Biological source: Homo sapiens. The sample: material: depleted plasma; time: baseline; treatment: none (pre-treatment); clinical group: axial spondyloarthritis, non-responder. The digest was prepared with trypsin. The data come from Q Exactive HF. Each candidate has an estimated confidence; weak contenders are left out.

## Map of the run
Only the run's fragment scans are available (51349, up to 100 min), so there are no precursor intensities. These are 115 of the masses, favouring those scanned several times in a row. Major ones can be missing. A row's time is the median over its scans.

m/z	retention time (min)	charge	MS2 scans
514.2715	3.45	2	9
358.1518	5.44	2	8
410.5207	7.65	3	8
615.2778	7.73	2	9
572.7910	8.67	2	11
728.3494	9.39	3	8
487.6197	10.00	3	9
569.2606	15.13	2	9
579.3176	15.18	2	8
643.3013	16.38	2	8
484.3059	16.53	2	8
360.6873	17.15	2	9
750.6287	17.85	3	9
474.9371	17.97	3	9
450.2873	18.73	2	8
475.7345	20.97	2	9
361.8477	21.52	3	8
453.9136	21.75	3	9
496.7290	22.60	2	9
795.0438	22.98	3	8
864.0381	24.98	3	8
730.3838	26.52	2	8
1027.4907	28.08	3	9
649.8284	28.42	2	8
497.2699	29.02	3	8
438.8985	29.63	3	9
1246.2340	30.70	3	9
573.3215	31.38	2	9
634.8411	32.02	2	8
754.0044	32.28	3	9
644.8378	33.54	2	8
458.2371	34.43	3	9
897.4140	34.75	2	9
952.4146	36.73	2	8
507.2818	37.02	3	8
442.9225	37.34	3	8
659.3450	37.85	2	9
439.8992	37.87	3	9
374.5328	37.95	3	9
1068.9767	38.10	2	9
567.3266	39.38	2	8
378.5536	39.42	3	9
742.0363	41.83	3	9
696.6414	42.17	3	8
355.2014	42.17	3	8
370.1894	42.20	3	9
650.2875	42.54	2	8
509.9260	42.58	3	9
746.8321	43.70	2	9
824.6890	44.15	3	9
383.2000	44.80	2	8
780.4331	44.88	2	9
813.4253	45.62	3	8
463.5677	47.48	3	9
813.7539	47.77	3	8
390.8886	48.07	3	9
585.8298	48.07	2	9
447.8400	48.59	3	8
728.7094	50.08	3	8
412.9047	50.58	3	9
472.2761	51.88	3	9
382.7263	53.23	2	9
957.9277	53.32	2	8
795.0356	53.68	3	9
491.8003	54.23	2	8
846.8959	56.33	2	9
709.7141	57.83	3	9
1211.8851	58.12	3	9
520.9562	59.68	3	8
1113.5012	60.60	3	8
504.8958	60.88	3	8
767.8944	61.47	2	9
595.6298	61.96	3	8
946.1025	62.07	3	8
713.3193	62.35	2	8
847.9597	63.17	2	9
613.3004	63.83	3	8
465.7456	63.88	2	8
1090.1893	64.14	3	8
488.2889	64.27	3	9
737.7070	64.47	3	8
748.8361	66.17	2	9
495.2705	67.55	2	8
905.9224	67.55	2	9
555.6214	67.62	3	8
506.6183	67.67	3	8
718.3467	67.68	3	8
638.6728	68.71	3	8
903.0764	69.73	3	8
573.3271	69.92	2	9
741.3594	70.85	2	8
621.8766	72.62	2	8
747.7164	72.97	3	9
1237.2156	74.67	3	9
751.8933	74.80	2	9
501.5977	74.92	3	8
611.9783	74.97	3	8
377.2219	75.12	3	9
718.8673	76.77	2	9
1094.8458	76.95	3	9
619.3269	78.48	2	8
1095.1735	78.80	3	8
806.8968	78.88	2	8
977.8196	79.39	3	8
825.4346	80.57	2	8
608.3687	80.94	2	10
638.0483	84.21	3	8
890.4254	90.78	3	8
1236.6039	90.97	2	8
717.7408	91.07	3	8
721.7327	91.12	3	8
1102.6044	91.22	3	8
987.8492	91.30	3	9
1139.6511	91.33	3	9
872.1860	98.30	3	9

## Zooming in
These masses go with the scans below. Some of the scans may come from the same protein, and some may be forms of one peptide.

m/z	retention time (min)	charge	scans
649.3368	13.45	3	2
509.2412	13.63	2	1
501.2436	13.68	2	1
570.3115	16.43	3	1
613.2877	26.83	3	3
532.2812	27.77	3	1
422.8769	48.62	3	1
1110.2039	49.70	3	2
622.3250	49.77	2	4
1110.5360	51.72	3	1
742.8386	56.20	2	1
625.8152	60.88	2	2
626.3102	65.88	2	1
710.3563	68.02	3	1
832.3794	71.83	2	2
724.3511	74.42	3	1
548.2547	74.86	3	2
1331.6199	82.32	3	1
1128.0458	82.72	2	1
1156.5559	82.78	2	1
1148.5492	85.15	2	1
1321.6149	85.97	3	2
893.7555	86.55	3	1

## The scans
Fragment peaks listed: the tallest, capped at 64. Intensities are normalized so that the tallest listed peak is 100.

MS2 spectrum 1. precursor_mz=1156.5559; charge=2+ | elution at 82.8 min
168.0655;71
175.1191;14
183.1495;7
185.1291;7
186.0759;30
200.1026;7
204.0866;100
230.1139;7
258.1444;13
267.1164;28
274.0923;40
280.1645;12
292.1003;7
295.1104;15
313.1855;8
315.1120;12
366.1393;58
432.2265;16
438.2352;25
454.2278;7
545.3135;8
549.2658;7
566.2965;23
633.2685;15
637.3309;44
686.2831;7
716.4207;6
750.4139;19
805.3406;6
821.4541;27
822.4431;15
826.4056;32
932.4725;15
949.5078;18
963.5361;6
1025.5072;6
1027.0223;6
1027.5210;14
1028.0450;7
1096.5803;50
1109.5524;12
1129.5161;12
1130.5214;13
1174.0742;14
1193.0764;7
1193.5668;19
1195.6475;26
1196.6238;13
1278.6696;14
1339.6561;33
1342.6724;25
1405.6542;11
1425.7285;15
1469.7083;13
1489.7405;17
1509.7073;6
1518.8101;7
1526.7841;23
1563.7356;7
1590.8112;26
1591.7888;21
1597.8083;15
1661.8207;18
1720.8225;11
Candidate: GGYGSTQATFM[Oxidation]VFQALAQYQK
Confidence: confident, 99%
Fragment assignments:
258.14  y2-NH3
313.19  QAL internal
438.24  y3
549.27  y4-NH3
566.30  y4
633.27  b7-H2O
637.33  y5
750.41  y6
805.34  b9-H2O
821.45  y7
932.47  y8-NH3
949.51  y8
1096.58  y9
1195.65  y10
1342.67  y11
1489.74  y12
1590.81  y13
1661.82  y14

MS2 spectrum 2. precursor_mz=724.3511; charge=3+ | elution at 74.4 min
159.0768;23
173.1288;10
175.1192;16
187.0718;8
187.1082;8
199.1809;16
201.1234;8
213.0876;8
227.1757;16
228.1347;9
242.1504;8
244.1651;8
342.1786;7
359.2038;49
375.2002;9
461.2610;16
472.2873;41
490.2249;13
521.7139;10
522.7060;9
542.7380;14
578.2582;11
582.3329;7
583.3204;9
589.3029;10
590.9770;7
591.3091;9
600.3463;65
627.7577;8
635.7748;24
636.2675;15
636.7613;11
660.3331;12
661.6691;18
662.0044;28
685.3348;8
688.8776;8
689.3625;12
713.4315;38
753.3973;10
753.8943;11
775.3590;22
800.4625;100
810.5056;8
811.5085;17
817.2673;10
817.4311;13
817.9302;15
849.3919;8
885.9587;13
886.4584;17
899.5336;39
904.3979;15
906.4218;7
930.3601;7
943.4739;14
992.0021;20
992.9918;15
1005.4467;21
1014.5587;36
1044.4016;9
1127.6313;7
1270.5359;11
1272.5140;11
Candidate: DAPDHQELNLDVSLQLPSR + an aluminium ion in place of three protons (+23.958 Da) (site open)
Confidence: probable, 90%
Fragment assignments:
159.08  a2
173.13  SL-CO internal
175.12  y1
187.07  b2
187.11  VS internal
201.12  SL internal
228.13  y4-NH3^2
242.15  LQ internal
342.18  y3-NH3
359.20  y3
472.29  y4
522.71  b9^2
582.33  y5-H2O
583.32  y5-NH3
600.35  y5
627.76  b11-H2O^2
636.76  b11^2
713.43  y6
800.46  y7
817.27  b7
899.53  y8
930.36  b8
992.99  y17^2
1014.56  y9
1044.40  b9
1127.63  y10
1272.51  b11

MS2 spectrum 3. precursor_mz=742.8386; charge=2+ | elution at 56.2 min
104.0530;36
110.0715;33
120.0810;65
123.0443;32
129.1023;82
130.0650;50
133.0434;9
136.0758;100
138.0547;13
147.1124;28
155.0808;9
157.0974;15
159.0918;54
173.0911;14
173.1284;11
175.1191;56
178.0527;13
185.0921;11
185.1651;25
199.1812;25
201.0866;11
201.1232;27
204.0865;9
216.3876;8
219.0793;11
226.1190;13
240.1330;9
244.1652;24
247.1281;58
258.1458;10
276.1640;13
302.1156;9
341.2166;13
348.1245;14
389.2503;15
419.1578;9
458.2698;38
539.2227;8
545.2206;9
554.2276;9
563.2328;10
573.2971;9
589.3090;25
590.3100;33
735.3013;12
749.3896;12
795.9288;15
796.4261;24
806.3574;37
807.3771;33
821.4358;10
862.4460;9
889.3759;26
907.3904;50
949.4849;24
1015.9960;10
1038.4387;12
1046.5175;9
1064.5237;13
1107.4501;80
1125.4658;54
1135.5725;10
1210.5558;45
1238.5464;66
Candidate: YRGDQDATMSILD
Confidence: confident, 99%
Fragment assignments:
104.05  Imm-M
136.08  Imm-Y
247.13  y2
419.16  DATM internal
554.23  b10-H2O^2
563.23  b10^2
735.30  b6
806.36  b7
889.38  b8-H2O
907.39  b8
1038.44  b9
1107.45  b10-H2O
1125.47  b10
1210.56  a11
1238.55  b11

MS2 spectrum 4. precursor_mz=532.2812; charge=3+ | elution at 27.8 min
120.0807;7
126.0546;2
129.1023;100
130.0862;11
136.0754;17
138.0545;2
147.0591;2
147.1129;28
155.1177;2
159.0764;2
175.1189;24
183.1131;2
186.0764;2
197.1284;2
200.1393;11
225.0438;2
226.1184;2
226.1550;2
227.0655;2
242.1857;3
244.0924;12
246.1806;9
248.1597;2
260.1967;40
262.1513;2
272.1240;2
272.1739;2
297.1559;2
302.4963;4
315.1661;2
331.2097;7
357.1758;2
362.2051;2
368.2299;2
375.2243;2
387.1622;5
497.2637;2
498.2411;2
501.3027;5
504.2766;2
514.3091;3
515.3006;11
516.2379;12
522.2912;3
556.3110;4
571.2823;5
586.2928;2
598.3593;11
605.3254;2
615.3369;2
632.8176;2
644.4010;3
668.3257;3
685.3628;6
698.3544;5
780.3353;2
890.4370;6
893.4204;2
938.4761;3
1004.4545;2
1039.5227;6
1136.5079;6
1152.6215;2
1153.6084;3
Candidate: AKDQLTC[Carbamidomethyl]NK[Methyl]FDLK
Confidence: probable, 85%
Fragment assignments:
120.08  Imm-F
129.10  y1-H2O
130.09  y1-NH3
147.11  y1
183.11  b2-NH3
200.14  b2
242.19  y2-H2O
260.20  y2
297.16  b3-H2O
315.17  b3
357.18  DQL internal
375.22  y3
504.28  y4-H2O
522.29  y4
556.31  b5
668.33  b11^2
698.35  y11^2
938.48  y7
1039.52  y8

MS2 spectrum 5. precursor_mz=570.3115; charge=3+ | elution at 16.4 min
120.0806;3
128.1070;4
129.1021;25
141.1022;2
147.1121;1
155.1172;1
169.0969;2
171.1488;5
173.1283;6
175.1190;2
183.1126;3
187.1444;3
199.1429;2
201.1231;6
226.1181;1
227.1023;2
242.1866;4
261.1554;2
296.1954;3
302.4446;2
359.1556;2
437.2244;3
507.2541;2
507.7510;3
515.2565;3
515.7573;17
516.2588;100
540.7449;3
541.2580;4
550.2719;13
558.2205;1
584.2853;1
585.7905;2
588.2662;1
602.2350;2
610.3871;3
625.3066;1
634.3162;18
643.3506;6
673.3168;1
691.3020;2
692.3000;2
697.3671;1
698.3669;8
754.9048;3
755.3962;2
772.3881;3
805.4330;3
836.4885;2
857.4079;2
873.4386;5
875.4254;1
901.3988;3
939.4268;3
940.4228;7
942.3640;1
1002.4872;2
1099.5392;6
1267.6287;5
Candidate: VTIKPAPETEKRPQD
Confidence: confident, 99%
Fragment assignments:
173.13  a2
183.11  b2-H2O
201.12  b2
296.20  b3-H2O
359.16  y3
437.22  y7^2
515.26  y4
550.27  y9^2
585.79  y10^2
610.39  b6
625.31  y11-H2O^2
634.32  y11^2
643.35  y5
698.37  y12^2
754.90  y13^2
772.39  y6
805.43  y14^2
836.49  b8
873.44  y7
1002.49  y8
1099.54  y9
1267.63  y11

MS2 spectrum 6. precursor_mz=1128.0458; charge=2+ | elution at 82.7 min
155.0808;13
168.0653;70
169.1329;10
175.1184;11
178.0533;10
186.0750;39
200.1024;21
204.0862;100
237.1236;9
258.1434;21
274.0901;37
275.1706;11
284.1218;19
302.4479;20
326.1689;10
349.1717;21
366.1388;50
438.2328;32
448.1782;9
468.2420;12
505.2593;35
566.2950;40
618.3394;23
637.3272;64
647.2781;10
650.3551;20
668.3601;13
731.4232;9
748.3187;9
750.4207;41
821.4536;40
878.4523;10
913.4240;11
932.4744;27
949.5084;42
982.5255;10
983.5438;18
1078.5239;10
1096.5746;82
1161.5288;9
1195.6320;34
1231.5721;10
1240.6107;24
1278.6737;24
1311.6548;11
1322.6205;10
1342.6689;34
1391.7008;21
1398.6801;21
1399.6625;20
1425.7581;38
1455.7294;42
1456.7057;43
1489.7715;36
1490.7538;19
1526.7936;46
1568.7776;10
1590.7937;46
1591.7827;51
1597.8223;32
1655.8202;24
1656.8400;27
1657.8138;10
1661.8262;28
Against scan 1, the neutral mass is about 57.02 Da lighter. The peaks in common include scan 1's y7, y8, y9, y10, y11, y12, y13 and y14.
Candidate: GYGSTQATFM[Oxidation]VFQALAQYQK
Confidence: confident, 99%
Fragment assignments:
258.14  y2-NH3
275.17  y2
438.23  y3
448.18  b5-H2O
566.30  y4
637.33  y5
647.28  b7-H2O
748.32  b8-H2O
750.42  y6
821.45  y7
932.47  y8-NH3
949.51  y8
1096.57  y9
1195.63  y10
1278.67  y11-CH4SO
1342.67  y11
1489.77  y12
1526.79  y13-CH4SO
1590.79  y13
1597.82  y14-CH4SO
1661.83  y14

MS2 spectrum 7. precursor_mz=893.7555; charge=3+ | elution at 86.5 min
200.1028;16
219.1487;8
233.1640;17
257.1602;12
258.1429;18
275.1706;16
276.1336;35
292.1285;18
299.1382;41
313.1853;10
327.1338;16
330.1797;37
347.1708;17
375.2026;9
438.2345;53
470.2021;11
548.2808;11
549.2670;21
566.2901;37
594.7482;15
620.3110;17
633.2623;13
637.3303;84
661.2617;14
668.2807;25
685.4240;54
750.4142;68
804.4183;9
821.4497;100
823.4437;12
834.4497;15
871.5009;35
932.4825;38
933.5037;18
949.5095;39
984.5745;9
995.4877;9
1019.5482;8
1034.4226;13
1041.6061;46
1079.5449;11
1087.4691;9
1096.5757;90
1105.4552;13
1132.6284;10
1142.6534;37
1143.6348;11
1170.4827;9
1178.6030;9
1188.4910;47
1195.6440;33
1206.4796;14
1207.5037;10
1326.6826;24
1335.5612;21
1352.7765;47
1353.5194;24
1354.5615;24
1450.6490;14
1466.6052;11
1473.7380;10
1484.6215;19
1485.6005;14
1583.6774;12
Against scan 1, the neutral mass is about 367.15 Da heavier. Recurring here: scan 1's y3, y4, y5, y6, y7, y8, y9 and y10.
Candidate: YYGGGYGSTQATFMVFQALAQYQK
Confidence: confident, 99%
Fragment assignments:
200.10  QA internal
257.16  y2-H2O
258.14  y2-NH3
275.17  y2
276.13  FQ internal
292.13  QY internal
299.14  a2
313.19  QAL internal
327.13  b2
347.17  FQA internal
375.20  VFQ internal
438.23  y3
548.28  y4-H2O
549.27  y4-NH3
566.29  y4
633.26  a6
637.33  y5
661.26  b6
750.41  y6
804.42  y7-NH3
821.45  y7
932.48  y8-NH3
949.51  y8
1034.42  b10
1079.54  y9-NH3
1096.58  y9
1105.46  b11
1188.49  b12-H2O
1195.64  y10
1326.68  y11
1335.56  b13-H2O
1466.61  b14-H2O
1473.74  y12
1484.62  b14
1583.68  b15

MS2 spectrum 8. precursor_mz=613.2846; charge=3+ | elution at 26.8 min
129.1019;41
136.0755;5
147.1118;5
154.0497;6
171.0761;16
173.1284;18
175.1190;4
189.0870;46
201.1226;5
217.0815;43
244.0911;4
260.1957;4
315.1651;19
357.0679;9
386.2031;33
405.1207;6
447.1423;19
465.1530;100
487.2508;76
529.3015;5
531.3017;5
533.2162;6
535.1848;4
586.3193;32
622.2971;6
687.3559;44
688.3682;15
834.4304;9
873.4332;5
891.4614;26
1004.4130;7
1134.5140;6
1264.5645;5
Candidate: SEETKENEGFTVTAE[Dehydrated]GK
Confidence: probable, 85%
Fragment assignments:
129.10  y1-H2O
147.11  y1
173.13  TV-CO internal
189.09  a2
201.12  TV internal
217.08  b2
244.09  EN internal
315.17  y3
386.20  y4
487.25  y5
586.32  y6
687.36  y7
834.43  y8
873.43  y9-H2O
891.46  y9
1004.41  b9

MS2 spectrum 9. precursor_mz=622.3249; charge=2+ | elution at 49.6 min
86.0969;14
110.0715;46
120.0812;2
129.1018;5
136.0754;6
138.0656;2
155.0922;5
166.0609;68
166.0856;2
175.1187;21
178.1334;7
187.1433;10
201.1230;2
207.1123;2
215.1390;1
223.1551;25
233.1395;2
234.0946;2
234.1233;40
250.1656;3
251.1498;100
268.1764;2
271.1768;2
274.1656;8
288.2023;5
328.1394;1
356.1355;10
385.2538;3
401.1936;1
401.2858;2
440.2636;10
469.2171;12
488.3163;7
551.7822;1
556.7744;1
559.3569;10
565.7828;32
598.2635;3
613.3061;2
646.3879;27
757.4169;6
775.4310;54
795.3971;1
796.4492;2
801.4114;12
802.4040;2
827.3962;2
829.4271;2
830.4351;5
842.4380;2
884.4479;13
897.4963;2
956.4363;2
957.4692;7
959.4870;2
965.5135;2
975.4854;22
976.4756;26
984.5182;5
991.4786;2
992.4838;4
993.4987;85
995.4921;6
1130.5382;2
Candidate: IHW[Dioxidation]ESASLLR
Confidence: probable, 90%
Fragment assignments:
86.10  Imm-L/I
110.07  Imm-H
175.12  y1
201.12  SL internal
223.16  a2
233.14  b2-H2O
251.15  b2
271.18  y2-NH3
288.20  y2
328.14  HW[Dioxidation]-CO internal
356.14  HW[Dioxidation] internal
401.29  y3
469.22  b3
488.32  y4
556.77  y9-H2O^2
559.36  y5
565.78  y9^2
598.26  b4
646.39  y6
757.42  y7-H2O
775.43  y7
956.44  b8
975.49  y8-H2O
976.48  y8-NH3
993.50  y8

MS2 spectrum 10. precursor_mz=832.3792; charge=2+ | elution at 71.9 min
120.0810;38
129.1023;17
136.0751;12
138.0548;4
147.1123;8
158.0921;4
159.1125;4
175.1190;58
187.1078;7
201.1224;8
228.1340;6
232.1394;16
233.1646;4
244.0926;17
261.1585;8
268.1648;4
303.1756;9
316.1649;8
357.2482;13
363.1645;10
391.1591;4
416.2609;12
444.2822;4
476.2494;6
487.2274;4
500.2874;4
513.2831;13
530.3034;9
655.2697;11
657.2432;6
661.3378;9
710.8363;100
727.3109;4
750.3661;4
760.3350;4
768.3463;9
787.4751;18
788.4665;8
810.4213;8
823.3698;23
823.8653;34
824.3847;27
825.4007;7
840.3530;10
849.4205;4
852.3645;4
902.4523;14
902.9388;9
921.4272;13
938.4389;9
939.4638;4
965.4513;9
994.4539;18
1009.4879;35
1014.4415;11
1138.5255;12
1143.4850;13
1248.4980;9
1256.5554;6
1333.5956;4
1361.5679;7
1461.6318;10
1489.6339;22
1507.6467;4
Candidate: unknown

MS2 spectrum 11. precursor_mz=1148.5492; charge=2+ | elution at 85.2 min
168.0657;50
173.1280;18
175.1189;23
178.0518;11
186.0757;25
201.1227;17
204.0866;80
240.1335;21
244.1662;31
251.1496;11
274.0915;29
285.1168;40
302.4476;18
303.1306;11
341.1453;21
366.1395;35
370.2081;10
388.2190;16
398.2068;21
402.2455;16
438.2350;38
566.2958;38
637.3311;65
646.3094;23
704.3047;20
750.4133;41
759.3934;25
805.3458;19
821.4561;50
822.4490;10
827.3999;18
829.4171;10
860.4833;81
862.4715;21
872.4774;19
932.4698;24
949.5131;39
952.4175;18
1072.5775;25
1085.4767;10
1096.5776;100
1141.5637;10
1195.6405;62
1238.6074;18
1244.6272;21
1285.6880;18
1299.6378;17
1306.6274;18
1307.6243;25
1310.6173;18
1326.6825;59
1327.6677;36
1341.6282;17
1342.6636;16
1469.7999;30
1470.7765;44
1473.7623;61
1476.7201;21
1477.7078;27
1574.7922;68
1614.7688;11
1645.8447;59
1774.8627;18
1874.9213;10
Against scan 1, this peptide measures about 16.01 Da lighter. Shared peaks include that scan's y3, y4, y5, y6, y7, y8, y9 and y10. Moved by the same mass: that scan's y11 to 1326.68, y13 to 1574.79.
Candidate: GGYGSTQATFMVFQALAQYQK
Confidence: probable, 90%
Fragment assignments:
438.24  y3
566.30  y4
637.33  y5
704.30  b8-H2O
750.41  y6
805.35  b9-H2O
821.46  y7
932.47  y8-NH3
949.51  y8
952.42  b10-H2O
1096.58  y9
1195.64  y10
1326.68  y11
1473.76  y12
1574.79  y13
1645.84  y14
1874.92  y16

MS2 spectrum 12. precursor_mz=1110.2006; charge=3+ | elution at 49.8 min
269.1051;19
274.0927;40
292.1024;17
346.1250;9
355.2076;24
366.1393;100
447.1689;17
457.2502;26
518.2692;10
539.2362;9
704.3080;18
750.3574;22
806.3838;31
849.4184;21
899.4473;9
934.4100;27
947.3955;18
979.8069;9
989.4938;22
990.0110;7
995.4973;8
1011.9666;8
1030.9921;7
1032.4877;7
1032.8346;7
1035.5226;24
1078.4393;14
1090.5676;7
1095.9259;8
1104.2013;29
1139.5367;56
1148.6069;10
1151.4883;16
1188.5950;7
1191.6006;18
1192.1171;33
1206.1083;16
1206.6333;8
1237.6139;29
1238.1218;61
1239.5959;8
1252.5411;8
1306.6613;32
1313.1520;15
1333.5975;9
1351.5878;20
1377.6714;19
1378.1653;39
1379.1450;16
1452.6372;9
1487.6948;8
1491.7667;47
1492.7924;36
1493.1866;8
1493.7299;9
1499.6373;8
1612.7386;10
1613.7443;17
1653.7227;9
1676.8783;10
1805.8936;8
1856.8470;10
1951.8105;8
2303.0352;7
Candidate: SEETKENEGFTVTAEGKGQGTLSVVTMYHAK
Confidence: confident, 99%
Fragment assignments:
346.13  b3
355.21  y3
447.17  b4
518.27  y4
704.31  b6
750.36  y6
849.42  y7
947.40  b8
989.49  y19^2
1011.97  b19^2
1035.52  y9
1104.20  precursor-H2O^3
1148.61  y10
1151.49  b10
1191.60  y23^2
1252.54  b11
1306.66  y12
1313.15  y25^2
1333.60  b12-H2O
1351.59  b12
1377.67  y26^2
1378.17  y26^2 iso1
1452.64  b13
1487.69  b28^2
1491.77  y14
1676.88  y16
1805.89  y17

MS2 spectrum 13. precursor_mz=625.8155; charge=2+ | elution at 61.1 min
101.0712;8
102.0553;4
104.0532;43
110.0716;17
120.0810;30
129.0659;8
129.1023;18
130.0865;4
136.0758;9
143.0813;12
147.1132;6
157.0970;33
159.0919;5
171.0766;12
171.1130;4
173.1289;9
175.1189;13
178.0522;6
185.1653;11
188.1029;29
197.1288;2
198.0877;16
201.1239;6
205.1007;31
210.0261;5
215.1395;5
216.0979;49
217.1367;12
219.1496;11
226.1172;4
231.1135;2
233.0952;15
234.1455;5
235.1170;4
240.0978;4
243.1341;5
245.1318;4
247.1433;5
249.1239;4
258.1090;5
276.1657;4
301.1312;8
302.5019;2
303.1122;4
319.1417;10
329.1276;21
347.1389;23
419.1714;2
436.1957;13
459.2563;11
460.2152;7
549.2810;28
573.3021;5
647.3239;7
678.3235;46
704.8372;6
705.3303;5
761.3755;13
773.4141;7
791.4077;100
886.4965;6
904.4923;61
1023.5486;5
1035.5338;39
Candidate: NTMILEIC[Carbamidomethyl]TR
Confidence: confident, 99%
Fragment assignments:
102.06  Imm-E
104.05  Imm-M
175.12  y1
188.10  a2
198.09  b2-H2O
205.10  TM-CO internal
215.14  LE-CO internal
216.10  b2
217.14  MI-CO internal
233.10  TM internal
243.13  LE internal
245.13  MI internal
276.17  y2
319.14  a3
329.13  b3-H2O
347.14  b3
419.17  y3-NH3
436.20  y3
549.28  y4
573.30  b5
678.32  y5
791.41  y6
904.49  y7
1035.53  y8

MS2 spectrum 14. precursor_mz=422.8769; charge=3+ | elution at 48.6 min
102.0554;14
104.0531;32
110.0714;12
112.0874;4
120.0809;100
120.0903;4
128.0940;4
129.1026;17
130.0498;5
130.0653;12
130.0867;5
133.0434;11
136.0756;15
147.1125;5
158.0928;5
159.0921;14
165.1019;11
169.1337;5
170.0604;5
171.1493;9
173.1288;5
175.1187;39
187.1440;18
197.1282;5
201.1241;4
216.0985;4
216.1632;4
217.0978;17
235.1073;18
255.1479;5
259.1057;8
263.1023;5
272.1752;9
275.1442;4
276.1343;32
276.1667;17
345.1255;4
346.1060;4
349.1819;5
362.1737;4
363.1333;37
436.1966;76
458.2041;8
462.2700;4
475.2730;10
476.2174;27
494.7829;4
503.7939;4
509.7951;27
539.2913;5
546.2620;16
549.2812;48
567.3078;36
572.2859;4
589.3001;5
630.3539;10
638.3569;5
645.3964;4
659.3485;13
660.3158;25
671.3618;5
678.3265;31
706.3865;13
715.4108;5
Against scan 13, this peptide measures about 15.99 Da heavier. The peaks in common include scan 13's b2, y1, y2, y3, y4 and y5. Moved by the same mass: scan 13's b3 to 363.13, b5 to 589.30.
Candidate: NTM[Oxidation]ILEIC[Carbamidomethyl]TR
Confidence: confident, 99%
Fragment assignments:
102.06  Imm-E
104.05  Imm-M
112.09  Imm-R-NH3
133.04  Imm-C(cam)
158.09  y1-NH3
175.12  y1
216.10  b2
275.14  y4^2
276.17  y2
345.13  b3-H2O
346.11  b3-NH3
362.17  TM[Oxidation]I internal
363.13  b3
436.20  y3
458.20  b4-H2O
476.22  b4
549.28  y4
589.30  b5
660.32  y5-H2O
678.33  y5

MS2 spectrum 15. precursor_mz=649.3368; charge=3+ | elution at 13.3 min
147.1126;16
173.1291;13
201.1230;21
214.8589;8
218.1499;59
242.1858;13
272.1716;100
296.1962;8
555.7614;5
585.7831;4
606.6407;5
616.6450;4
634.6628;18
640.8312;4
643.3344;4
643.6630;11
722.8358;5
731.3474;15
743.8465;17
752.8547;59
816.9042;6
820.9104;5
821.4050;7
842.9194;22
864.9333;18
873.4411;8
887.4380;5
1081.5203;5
Candidate: VTIKPAPETEKRPQDAK, carrying a calcium ion in place of two protons (+37.947 Da) at an undetermined site
Confidence: possible, 40%
Fragment assignments:
147.11  y1
173.13  a2
201.12  b2
218.15  y2
242.19  IK internal
296.20  b3-H2O
555.76  y9^2
643.33  precursor-H2O^3
643.66  precursor-NH3^3
743.85  y13-H2O^2
752.85  y13^2
816.90  y14^2
864.93  b15^2
873.44  y15^2

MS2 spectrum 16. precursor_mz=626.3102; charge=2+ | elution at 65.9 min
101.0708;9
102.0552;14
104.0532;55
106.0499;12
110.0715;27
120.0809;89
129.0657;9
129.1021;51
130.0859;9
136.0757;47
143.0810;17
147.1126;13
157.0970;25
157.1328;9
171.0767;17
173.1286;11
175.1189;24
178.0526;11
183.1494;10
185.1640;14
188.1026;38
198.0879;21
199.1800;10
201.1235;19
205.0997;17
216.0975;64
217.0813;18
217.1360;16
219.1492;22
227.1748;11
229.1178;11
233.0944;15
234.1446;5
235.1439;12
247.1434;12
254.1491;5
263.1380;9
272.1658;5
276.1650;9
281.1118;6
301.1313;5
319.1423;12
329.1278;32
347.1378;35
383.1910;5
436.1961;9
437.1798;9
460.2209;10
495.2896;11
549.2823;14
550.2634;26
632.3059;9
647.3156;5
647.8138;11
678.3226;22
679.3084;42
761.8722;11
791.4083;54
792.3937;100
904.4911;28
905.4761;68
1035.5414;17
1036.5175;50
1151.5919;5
Candidate: NTMILEIC[Carbamidomethyl]TR isolated at M+1
Confidence: unlikely, 25%
Fragment assignments:
102.06  Imm-E
104.05  Imm-M
175.12  y1
188.10  a2
198.09  b2-H2O
216.10  b2
276.17  y2
319.14  a3
329.13  b3-H2O
347.14  b3
436.20  y3
460.22  b4
549.28  y4
678.32  y5
791.41  y6
904.49  y7

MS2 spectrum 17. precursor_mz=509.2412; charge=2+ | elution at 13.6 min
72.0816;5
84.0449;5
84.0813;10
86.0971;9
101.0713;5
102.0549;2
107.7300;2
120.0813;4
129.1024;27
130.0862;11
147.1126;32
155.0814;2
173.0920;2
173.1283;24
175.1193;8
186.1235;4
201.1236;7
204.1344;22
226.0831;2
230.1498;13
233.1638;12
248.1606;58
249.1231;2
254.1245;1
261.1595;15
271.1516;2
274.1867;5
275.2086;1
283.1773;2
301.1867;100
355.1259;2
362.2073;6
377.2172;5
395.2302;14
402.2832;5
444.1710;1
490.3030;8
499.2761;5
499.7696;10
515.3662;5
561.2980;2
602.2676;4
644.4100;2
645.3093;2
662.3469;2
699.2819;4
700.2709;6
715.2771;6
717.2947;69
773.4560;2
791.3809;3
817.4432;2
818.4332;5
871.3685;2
Candidate: NRW[Oxidation]EDPGK
Confidence: likely, 75%
Fragment assignments:
84.04  Imm-E-H2O
84.08  Imm-K-NH3
102.05  Imm-E
129.10  y1-H2O
130.09  y1-NH3
147.11  y1
155.08  PG internal
186.12  y2-H2O
204.13  y2
254.12  b2-NH3
271.15  b2
283.18  y3-H2O
301.19  y3
602.27  b4
699.28  b5-H2O
700.27  b5-NH3
717.29  b5
871.37  b7

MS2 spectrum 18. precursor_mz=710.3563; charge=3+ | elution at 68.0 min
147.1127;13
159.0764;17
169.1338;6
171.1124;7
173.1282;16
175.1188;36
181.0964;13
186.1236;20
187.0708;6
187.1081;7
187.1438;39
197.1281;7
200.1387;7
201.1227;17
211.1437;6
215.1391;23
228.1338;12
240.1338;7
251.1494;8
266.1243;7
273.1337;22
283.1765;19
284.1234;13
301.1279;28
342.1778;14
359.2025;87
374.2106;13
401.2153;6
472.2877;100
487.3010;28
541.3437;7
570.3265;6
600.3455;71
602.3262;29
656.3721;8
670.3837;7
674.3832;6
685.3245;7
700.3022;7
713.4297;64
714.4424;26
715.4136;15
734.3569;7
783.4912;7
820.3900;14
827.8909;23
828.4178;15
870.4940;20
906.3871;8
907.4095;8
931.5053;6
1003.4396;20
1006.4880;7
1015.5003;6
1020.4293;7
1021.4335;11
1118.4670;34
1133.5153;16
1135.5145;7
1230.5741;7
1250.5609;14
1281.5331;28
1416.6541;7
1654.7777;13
Relative to scan 2, the neutral mass is about 41.98 Da lighter. Recurring here: that scan's b2, y1, y3, y4, y5 and y6.
Candidate: DAPDHQELNLD[Dehydrated]VSLQLPSR
Confidence: possible, 60%
Alternative assignments: DAPDHQELNLDVS[Dehydrated]LQLPSR (unlikely, 25%)
The doubt is over which residue is modified.
Fragment assignments (top candidate):
159.08  a2
173.13  SL-CO internal
175.12  y1
187.07  b2
187.11  VS internal
201.12  SL internal
211.14  LP internal
228.13  y4-NH3^2
266.12  HQ internal
284.12  b3
342.18  y3-NH3
359.20  y3
472.29  y4
600.35  y5
700.30  b13-NH3^2
713.43  y6
820.39  b15-H2O^2
906.39  b8
1020.43  b9
1133.52  b10

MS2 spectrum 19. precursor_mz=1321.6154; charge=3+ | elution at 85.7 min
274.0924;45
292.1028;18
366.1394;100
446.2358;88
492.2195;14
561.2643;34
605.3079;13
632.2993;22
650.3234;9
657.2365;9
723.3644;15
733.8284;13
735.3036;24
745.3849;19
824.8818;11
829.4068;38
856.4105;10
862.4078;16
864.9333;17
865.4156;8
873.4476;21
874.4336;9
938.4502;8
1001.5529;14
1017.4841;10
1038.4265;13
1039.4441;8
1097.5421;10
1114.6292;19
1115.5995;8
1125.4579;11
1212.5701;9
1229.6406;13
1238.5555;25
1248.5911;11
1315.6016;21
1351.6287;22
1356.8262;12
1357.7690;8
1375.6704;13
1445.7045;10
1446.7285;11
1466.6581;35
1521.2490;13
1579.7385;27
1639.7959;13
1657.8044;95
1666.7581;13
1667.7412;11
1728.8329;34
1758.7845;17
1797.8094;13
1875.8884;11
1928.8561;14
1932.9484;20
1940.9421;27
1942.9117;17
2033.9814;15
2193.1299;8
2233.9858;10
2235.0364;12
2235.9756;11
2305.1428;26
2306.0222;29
Candidate: YRGDQDATMSILDISMMTGFAPDTDDLKQLAN[Deamidated]GVDR isolated at M+1
Confidence: probable, 90%
Fragment assignments:
446.24  y4
492.22  b4
561.26  y5
632.30  y6
723.36  y13^2
733.83  b13^2
735.30  b6
745.38  y7
824.88  b15-H2O^2
829.41  y15^2
856.41  y8-NH3
864.93  y16^2
873.45  y8
938.45  y17^2
1001.55  y9
1017.48  y19^2
1038.43  b9
1114.63  y10
1125.46  b10
1229.64  y11
1238.56  b11
1248.59  y23^2
1315.60  precursor-NH3^3
1351.63  b12
1445.70  y13
1466.66  b13
1579.74  b14
1639.80  y15-H2O
1657.80  y15
1666.76  b15
1728.83  y16
1758.78  b32^2
1797.81  b16
1875.89  y17
1928.86  b17
1932.95  y18
2033.98  y19
2233.99  b20

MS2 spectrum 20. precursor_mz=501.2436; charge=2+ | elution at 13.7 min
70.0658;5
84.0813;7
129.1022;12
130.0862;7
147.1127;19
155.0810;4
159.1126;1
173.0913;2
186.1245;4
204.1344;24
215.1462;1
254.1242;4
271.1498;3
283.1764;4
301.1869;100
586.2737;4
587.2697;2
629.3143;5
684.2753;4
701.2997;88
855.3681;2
Candidate: NRWEDPGK
Confidence: confident, 99%
Fragment assignments:
70.07  Imm-P
84.08  Imm-K-NH3
129.10  y1-H2O
130.09  y1-NH3
147.11  y1
155.08  PG internal
186.12  y2-H2O
204.13  y2
254.12  b2-NH3
271.15  b2
283.18  y3-H2O
301.19  y3
586.27  b4
684.28  b5-NH3
701.30  b5
855.37  b7

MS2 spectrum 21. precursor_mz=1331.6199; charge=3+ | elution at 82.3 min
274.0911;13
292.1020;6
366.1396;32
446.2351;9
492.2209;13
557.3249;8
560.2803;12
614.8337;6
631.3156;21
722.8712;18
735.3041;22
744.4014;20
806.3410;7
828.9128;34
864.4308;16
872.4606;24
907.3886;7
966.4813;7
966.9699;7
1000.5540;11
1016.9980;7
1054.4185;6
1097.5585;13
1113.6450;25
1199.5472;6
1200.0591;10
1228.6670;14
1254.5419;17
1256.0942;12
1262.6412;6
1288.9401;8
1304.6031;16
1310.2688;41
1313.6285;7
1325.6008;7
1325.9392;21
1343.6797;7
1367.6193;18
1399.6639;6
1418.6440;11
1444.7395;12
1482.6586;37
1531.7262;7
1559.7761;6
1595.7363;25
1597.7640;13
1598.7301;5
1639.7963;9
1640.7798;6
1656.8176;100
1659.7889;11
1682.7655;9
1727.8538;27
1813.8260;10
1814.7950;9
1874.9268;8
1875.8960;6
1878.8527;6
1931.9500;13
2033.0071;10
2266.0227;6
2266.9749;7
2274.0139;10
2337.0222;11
Compared with scan 3, the neutral mass is about 2508.18 Da heavier. Shared peaks include that scan's b6, b7 and b8.
Candidate: YRGDQDATM[Oxidation]SILDISMM[Oxidation]TGFAPDTDDLKQLANGVDR
Confidence: likely, 65%
Alternative assignments: YRGDQDATM[Oxidation]SILDISM[Oxidation]MTGFAPDTDDLKQLANGVDR (unlikely, 35%)
The doubt is over which residue is modified.
Fragment assignments (top candidate):
446.24  y4
492.22  b4
557.32  y10^2
560.28  y5
614.83  y11^2
631.32  y6
722.87  y13^2
735.30  b6
744.40  y7
806.34  b7
828.91  y15^2
864.43  y16^2
872.46  y8
907.39  b8
966.48  y18^2
1000.55  y9
1017.00  y19^2
1054.42  b9
1113.65  y10
1199.55  y22^2
1200.06  y22^2 iso1
1228.67  y11
1254.54  b11
1256.09  y23^2
1304.60  y24-H2O^2
1313.63  y24^2
1325.94  precursor-NH3^3
1343.68  y12
1367.62  b12
1444.74  y13
1482.66  b13
1559.78  y14
1595.74  b14
1639.80  y15-NH3
1656.82  y15
1682.77  b15
1727.85  y16
1813.83  b16
1874.93  y17
1931.95  y18
2033.01  y19
2337.02  b21

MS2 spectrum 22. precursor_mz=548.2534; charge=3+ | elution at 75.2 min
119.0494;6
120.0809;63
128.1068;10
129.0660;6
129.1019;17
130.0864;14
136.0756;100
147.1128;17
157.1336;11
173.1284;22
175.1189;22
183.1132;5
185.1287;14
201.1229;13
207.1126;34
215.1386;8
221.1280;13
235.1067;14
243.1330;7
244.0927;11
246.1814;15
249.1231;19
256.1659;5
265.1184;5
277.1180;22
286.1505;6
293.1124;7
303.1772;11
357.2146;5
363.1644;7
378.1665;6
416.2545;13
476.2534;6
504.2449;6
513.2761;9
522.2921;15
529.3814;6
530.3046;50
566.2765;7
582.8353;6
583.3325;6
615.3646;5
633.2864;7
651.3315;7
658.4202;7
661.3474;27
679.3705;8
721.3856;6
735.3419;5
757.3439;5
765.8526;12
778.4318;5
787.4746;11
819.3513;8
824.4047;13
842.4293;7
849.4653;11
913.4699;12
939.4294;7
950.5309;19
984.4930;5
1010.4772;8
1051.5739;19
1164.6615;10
Candidate: AGDFLEAN[Deamidated]YMNLQR
Confidence: confident, 99%
Fragment assignments:
120.08  Imm-F
129.07  b2
136.08  Imm-Y
175.12  y1
215.14  LE-CO internal
243.13  LE internal
244.09  b3
286.15  y2-NH3
303.18  y2
476.25  a5
504.24  b5
513.28  y4-NH3
530.30  y4
633.29  b6
661.35  y5
819.35  b8
824.40  y6
939.43  y7
1010.48  y8

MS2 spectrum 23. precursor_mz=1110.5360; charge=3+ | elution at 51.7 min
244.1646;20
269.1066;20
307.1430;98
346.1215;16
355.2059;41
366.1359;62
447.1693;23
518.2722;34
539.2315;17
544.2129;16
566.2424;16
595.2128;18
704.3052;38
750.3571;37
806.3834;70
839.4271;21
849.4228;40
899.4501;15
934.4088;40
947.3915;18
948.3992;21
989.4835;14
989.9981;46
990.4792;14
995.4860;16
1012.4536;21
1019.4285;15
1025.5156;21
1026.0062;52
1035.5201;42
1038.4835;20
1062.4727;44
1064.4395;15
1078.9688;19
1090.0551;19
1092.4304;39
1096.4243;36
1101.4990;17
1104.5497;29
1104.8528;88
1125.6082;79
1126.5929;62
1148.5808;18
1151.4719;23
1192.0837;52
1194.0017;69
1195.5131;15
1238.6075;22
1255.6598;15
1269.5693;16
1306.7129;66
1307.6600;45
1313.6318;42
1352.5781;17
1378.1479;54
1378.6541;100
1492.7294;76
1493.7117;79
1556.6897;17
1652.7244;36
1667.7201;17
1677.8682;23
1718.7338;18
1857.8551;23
Relative to scan 12, this peptide measures about 1.01 Da heavier. Recurring here: scan 12's b6, b8, b10, y3, y4, y6, y7 and y9. Moved by the same mass, divided by the ion's charge: that scan's b19^2 to 1012.45, y16 to 1677.87, y19^2 to 990.00, y23^2 to 1192.08, y25^2 to 1313.63.
Candidate: SEETKENEGFTVTAEGKGQ[Deamidated]GTLSVVTMYHAK
Confidence: likely, 80%
Fragment assignments:
346.12  b3
355.21  y3
447.17  b4
518.27  y4
704.31  b6
750.36  y6
839.43  y16^2
849.42  y7
947.39  b8
948.40  b8 iso1
990.00  y19^2
995.49  y28^3
1012.45  b19^2
1035.52  y9
1090.06  y21^2
1104.85  precursor-NH3^3
1151.47  b10
1192.08  y23^2
1313.63  y25^2
1378.15  y26^2
1378.65  y26^2 iso1
1492.73  y14
1556.69  b29^2
1652.72  b15
1677.87  y16

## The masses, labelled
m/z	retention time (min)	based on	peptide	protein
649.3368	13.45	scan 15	VTIKPAPETEKRPQDAK and a calcium ion in place of two protons (+37.947 Da), position not fixed by the fragments (only a guess)	C3, if the peptide is right
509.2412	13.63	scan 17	NRW[Oxidation]EDPGK (uncertain)	C3, if the peptide is right
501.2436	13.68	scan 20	NRWEDPGK	C3
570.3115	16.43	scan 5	VTIKPAPETEKRPQD	C3
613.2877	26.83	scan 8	SEETKENEGFTVTAE[Dehydrated]GK	C3
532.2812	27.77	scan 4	AKDQLTC[Carbamidomethyl]NK[Methyl]FDLK	C3
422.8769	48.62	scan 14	NTM[Oxidation]ILEIC[Carbamidomethyl]TR	C3
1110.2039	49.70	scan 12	SEETKENEGFTVTAEGKGQGTLSVVTMYHAK	C3
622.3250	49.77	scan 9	IHW[Dioxidation]ESASLLR	C3
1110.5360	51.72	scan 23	SEETKENEGFTVTAEGKGQ[Deamidated]GTLSVVTMYHAK (uncertain)	C3, if the peptide is right
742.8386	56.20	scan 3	YRGDQDATMSILD	C3
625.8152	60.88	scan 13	NTMILEIC[Carbamidomethyl]TR	C3
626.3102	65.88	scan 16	NTMILEIC[Carbamidomethyl]TR isolated at M+1 (only a guess)	C3, if the peptide is right
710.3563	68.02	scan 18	DAPDHQELNLD[Dehydrated]VSLQLPSR (site uncertain)	C3
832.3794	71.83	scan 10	unassigned	-
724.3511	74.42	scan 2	DAPDHQELNLDVSLQLPSR plus an aluminium ion in place of three protons (+23.958 Da), site not determined	C3
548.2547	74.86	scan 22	AGDFLEAN[Deamidated]YMNLQR	C3
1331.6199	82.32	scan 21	YRGDQDATM[Oxidation]SILDISMM[Oxidation]TGFAPDTDDLKQLANGVDR (site uncertain)	C3
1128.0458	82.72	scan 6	GYGSTQATFM[Oxidation]VFQALAQYQK	C3
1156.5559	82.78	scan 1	GGYGSTQATFM[Oxidation]VFQALAQYQK	C3
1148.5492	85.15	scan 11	GGYGSTQATFMVFQALAQYQK	C3
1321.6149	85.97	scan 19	YRGDQDATMSILDISMMTGFAPDTDDLKQLAN[Deamidated]GVDR isolated at M+1	C3
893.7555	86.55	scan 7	YYGGGYGSTQATFMVFQALAQYQK	C3

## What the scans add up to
- Scans 1, 2, 3, 4, 5, 6, 7, 8, 9, 11, 12, 13, 14, 18, 19, 20, 21 and 22: 14 peptides of Complement C3 (C3, P01024). These scans cover residues 1172-1185, 1218-1225, 1261-1303, 1311-1379 and 1382-1427 of its 1663 residues. Scans 15, 16, 17 and 23 may belong here too.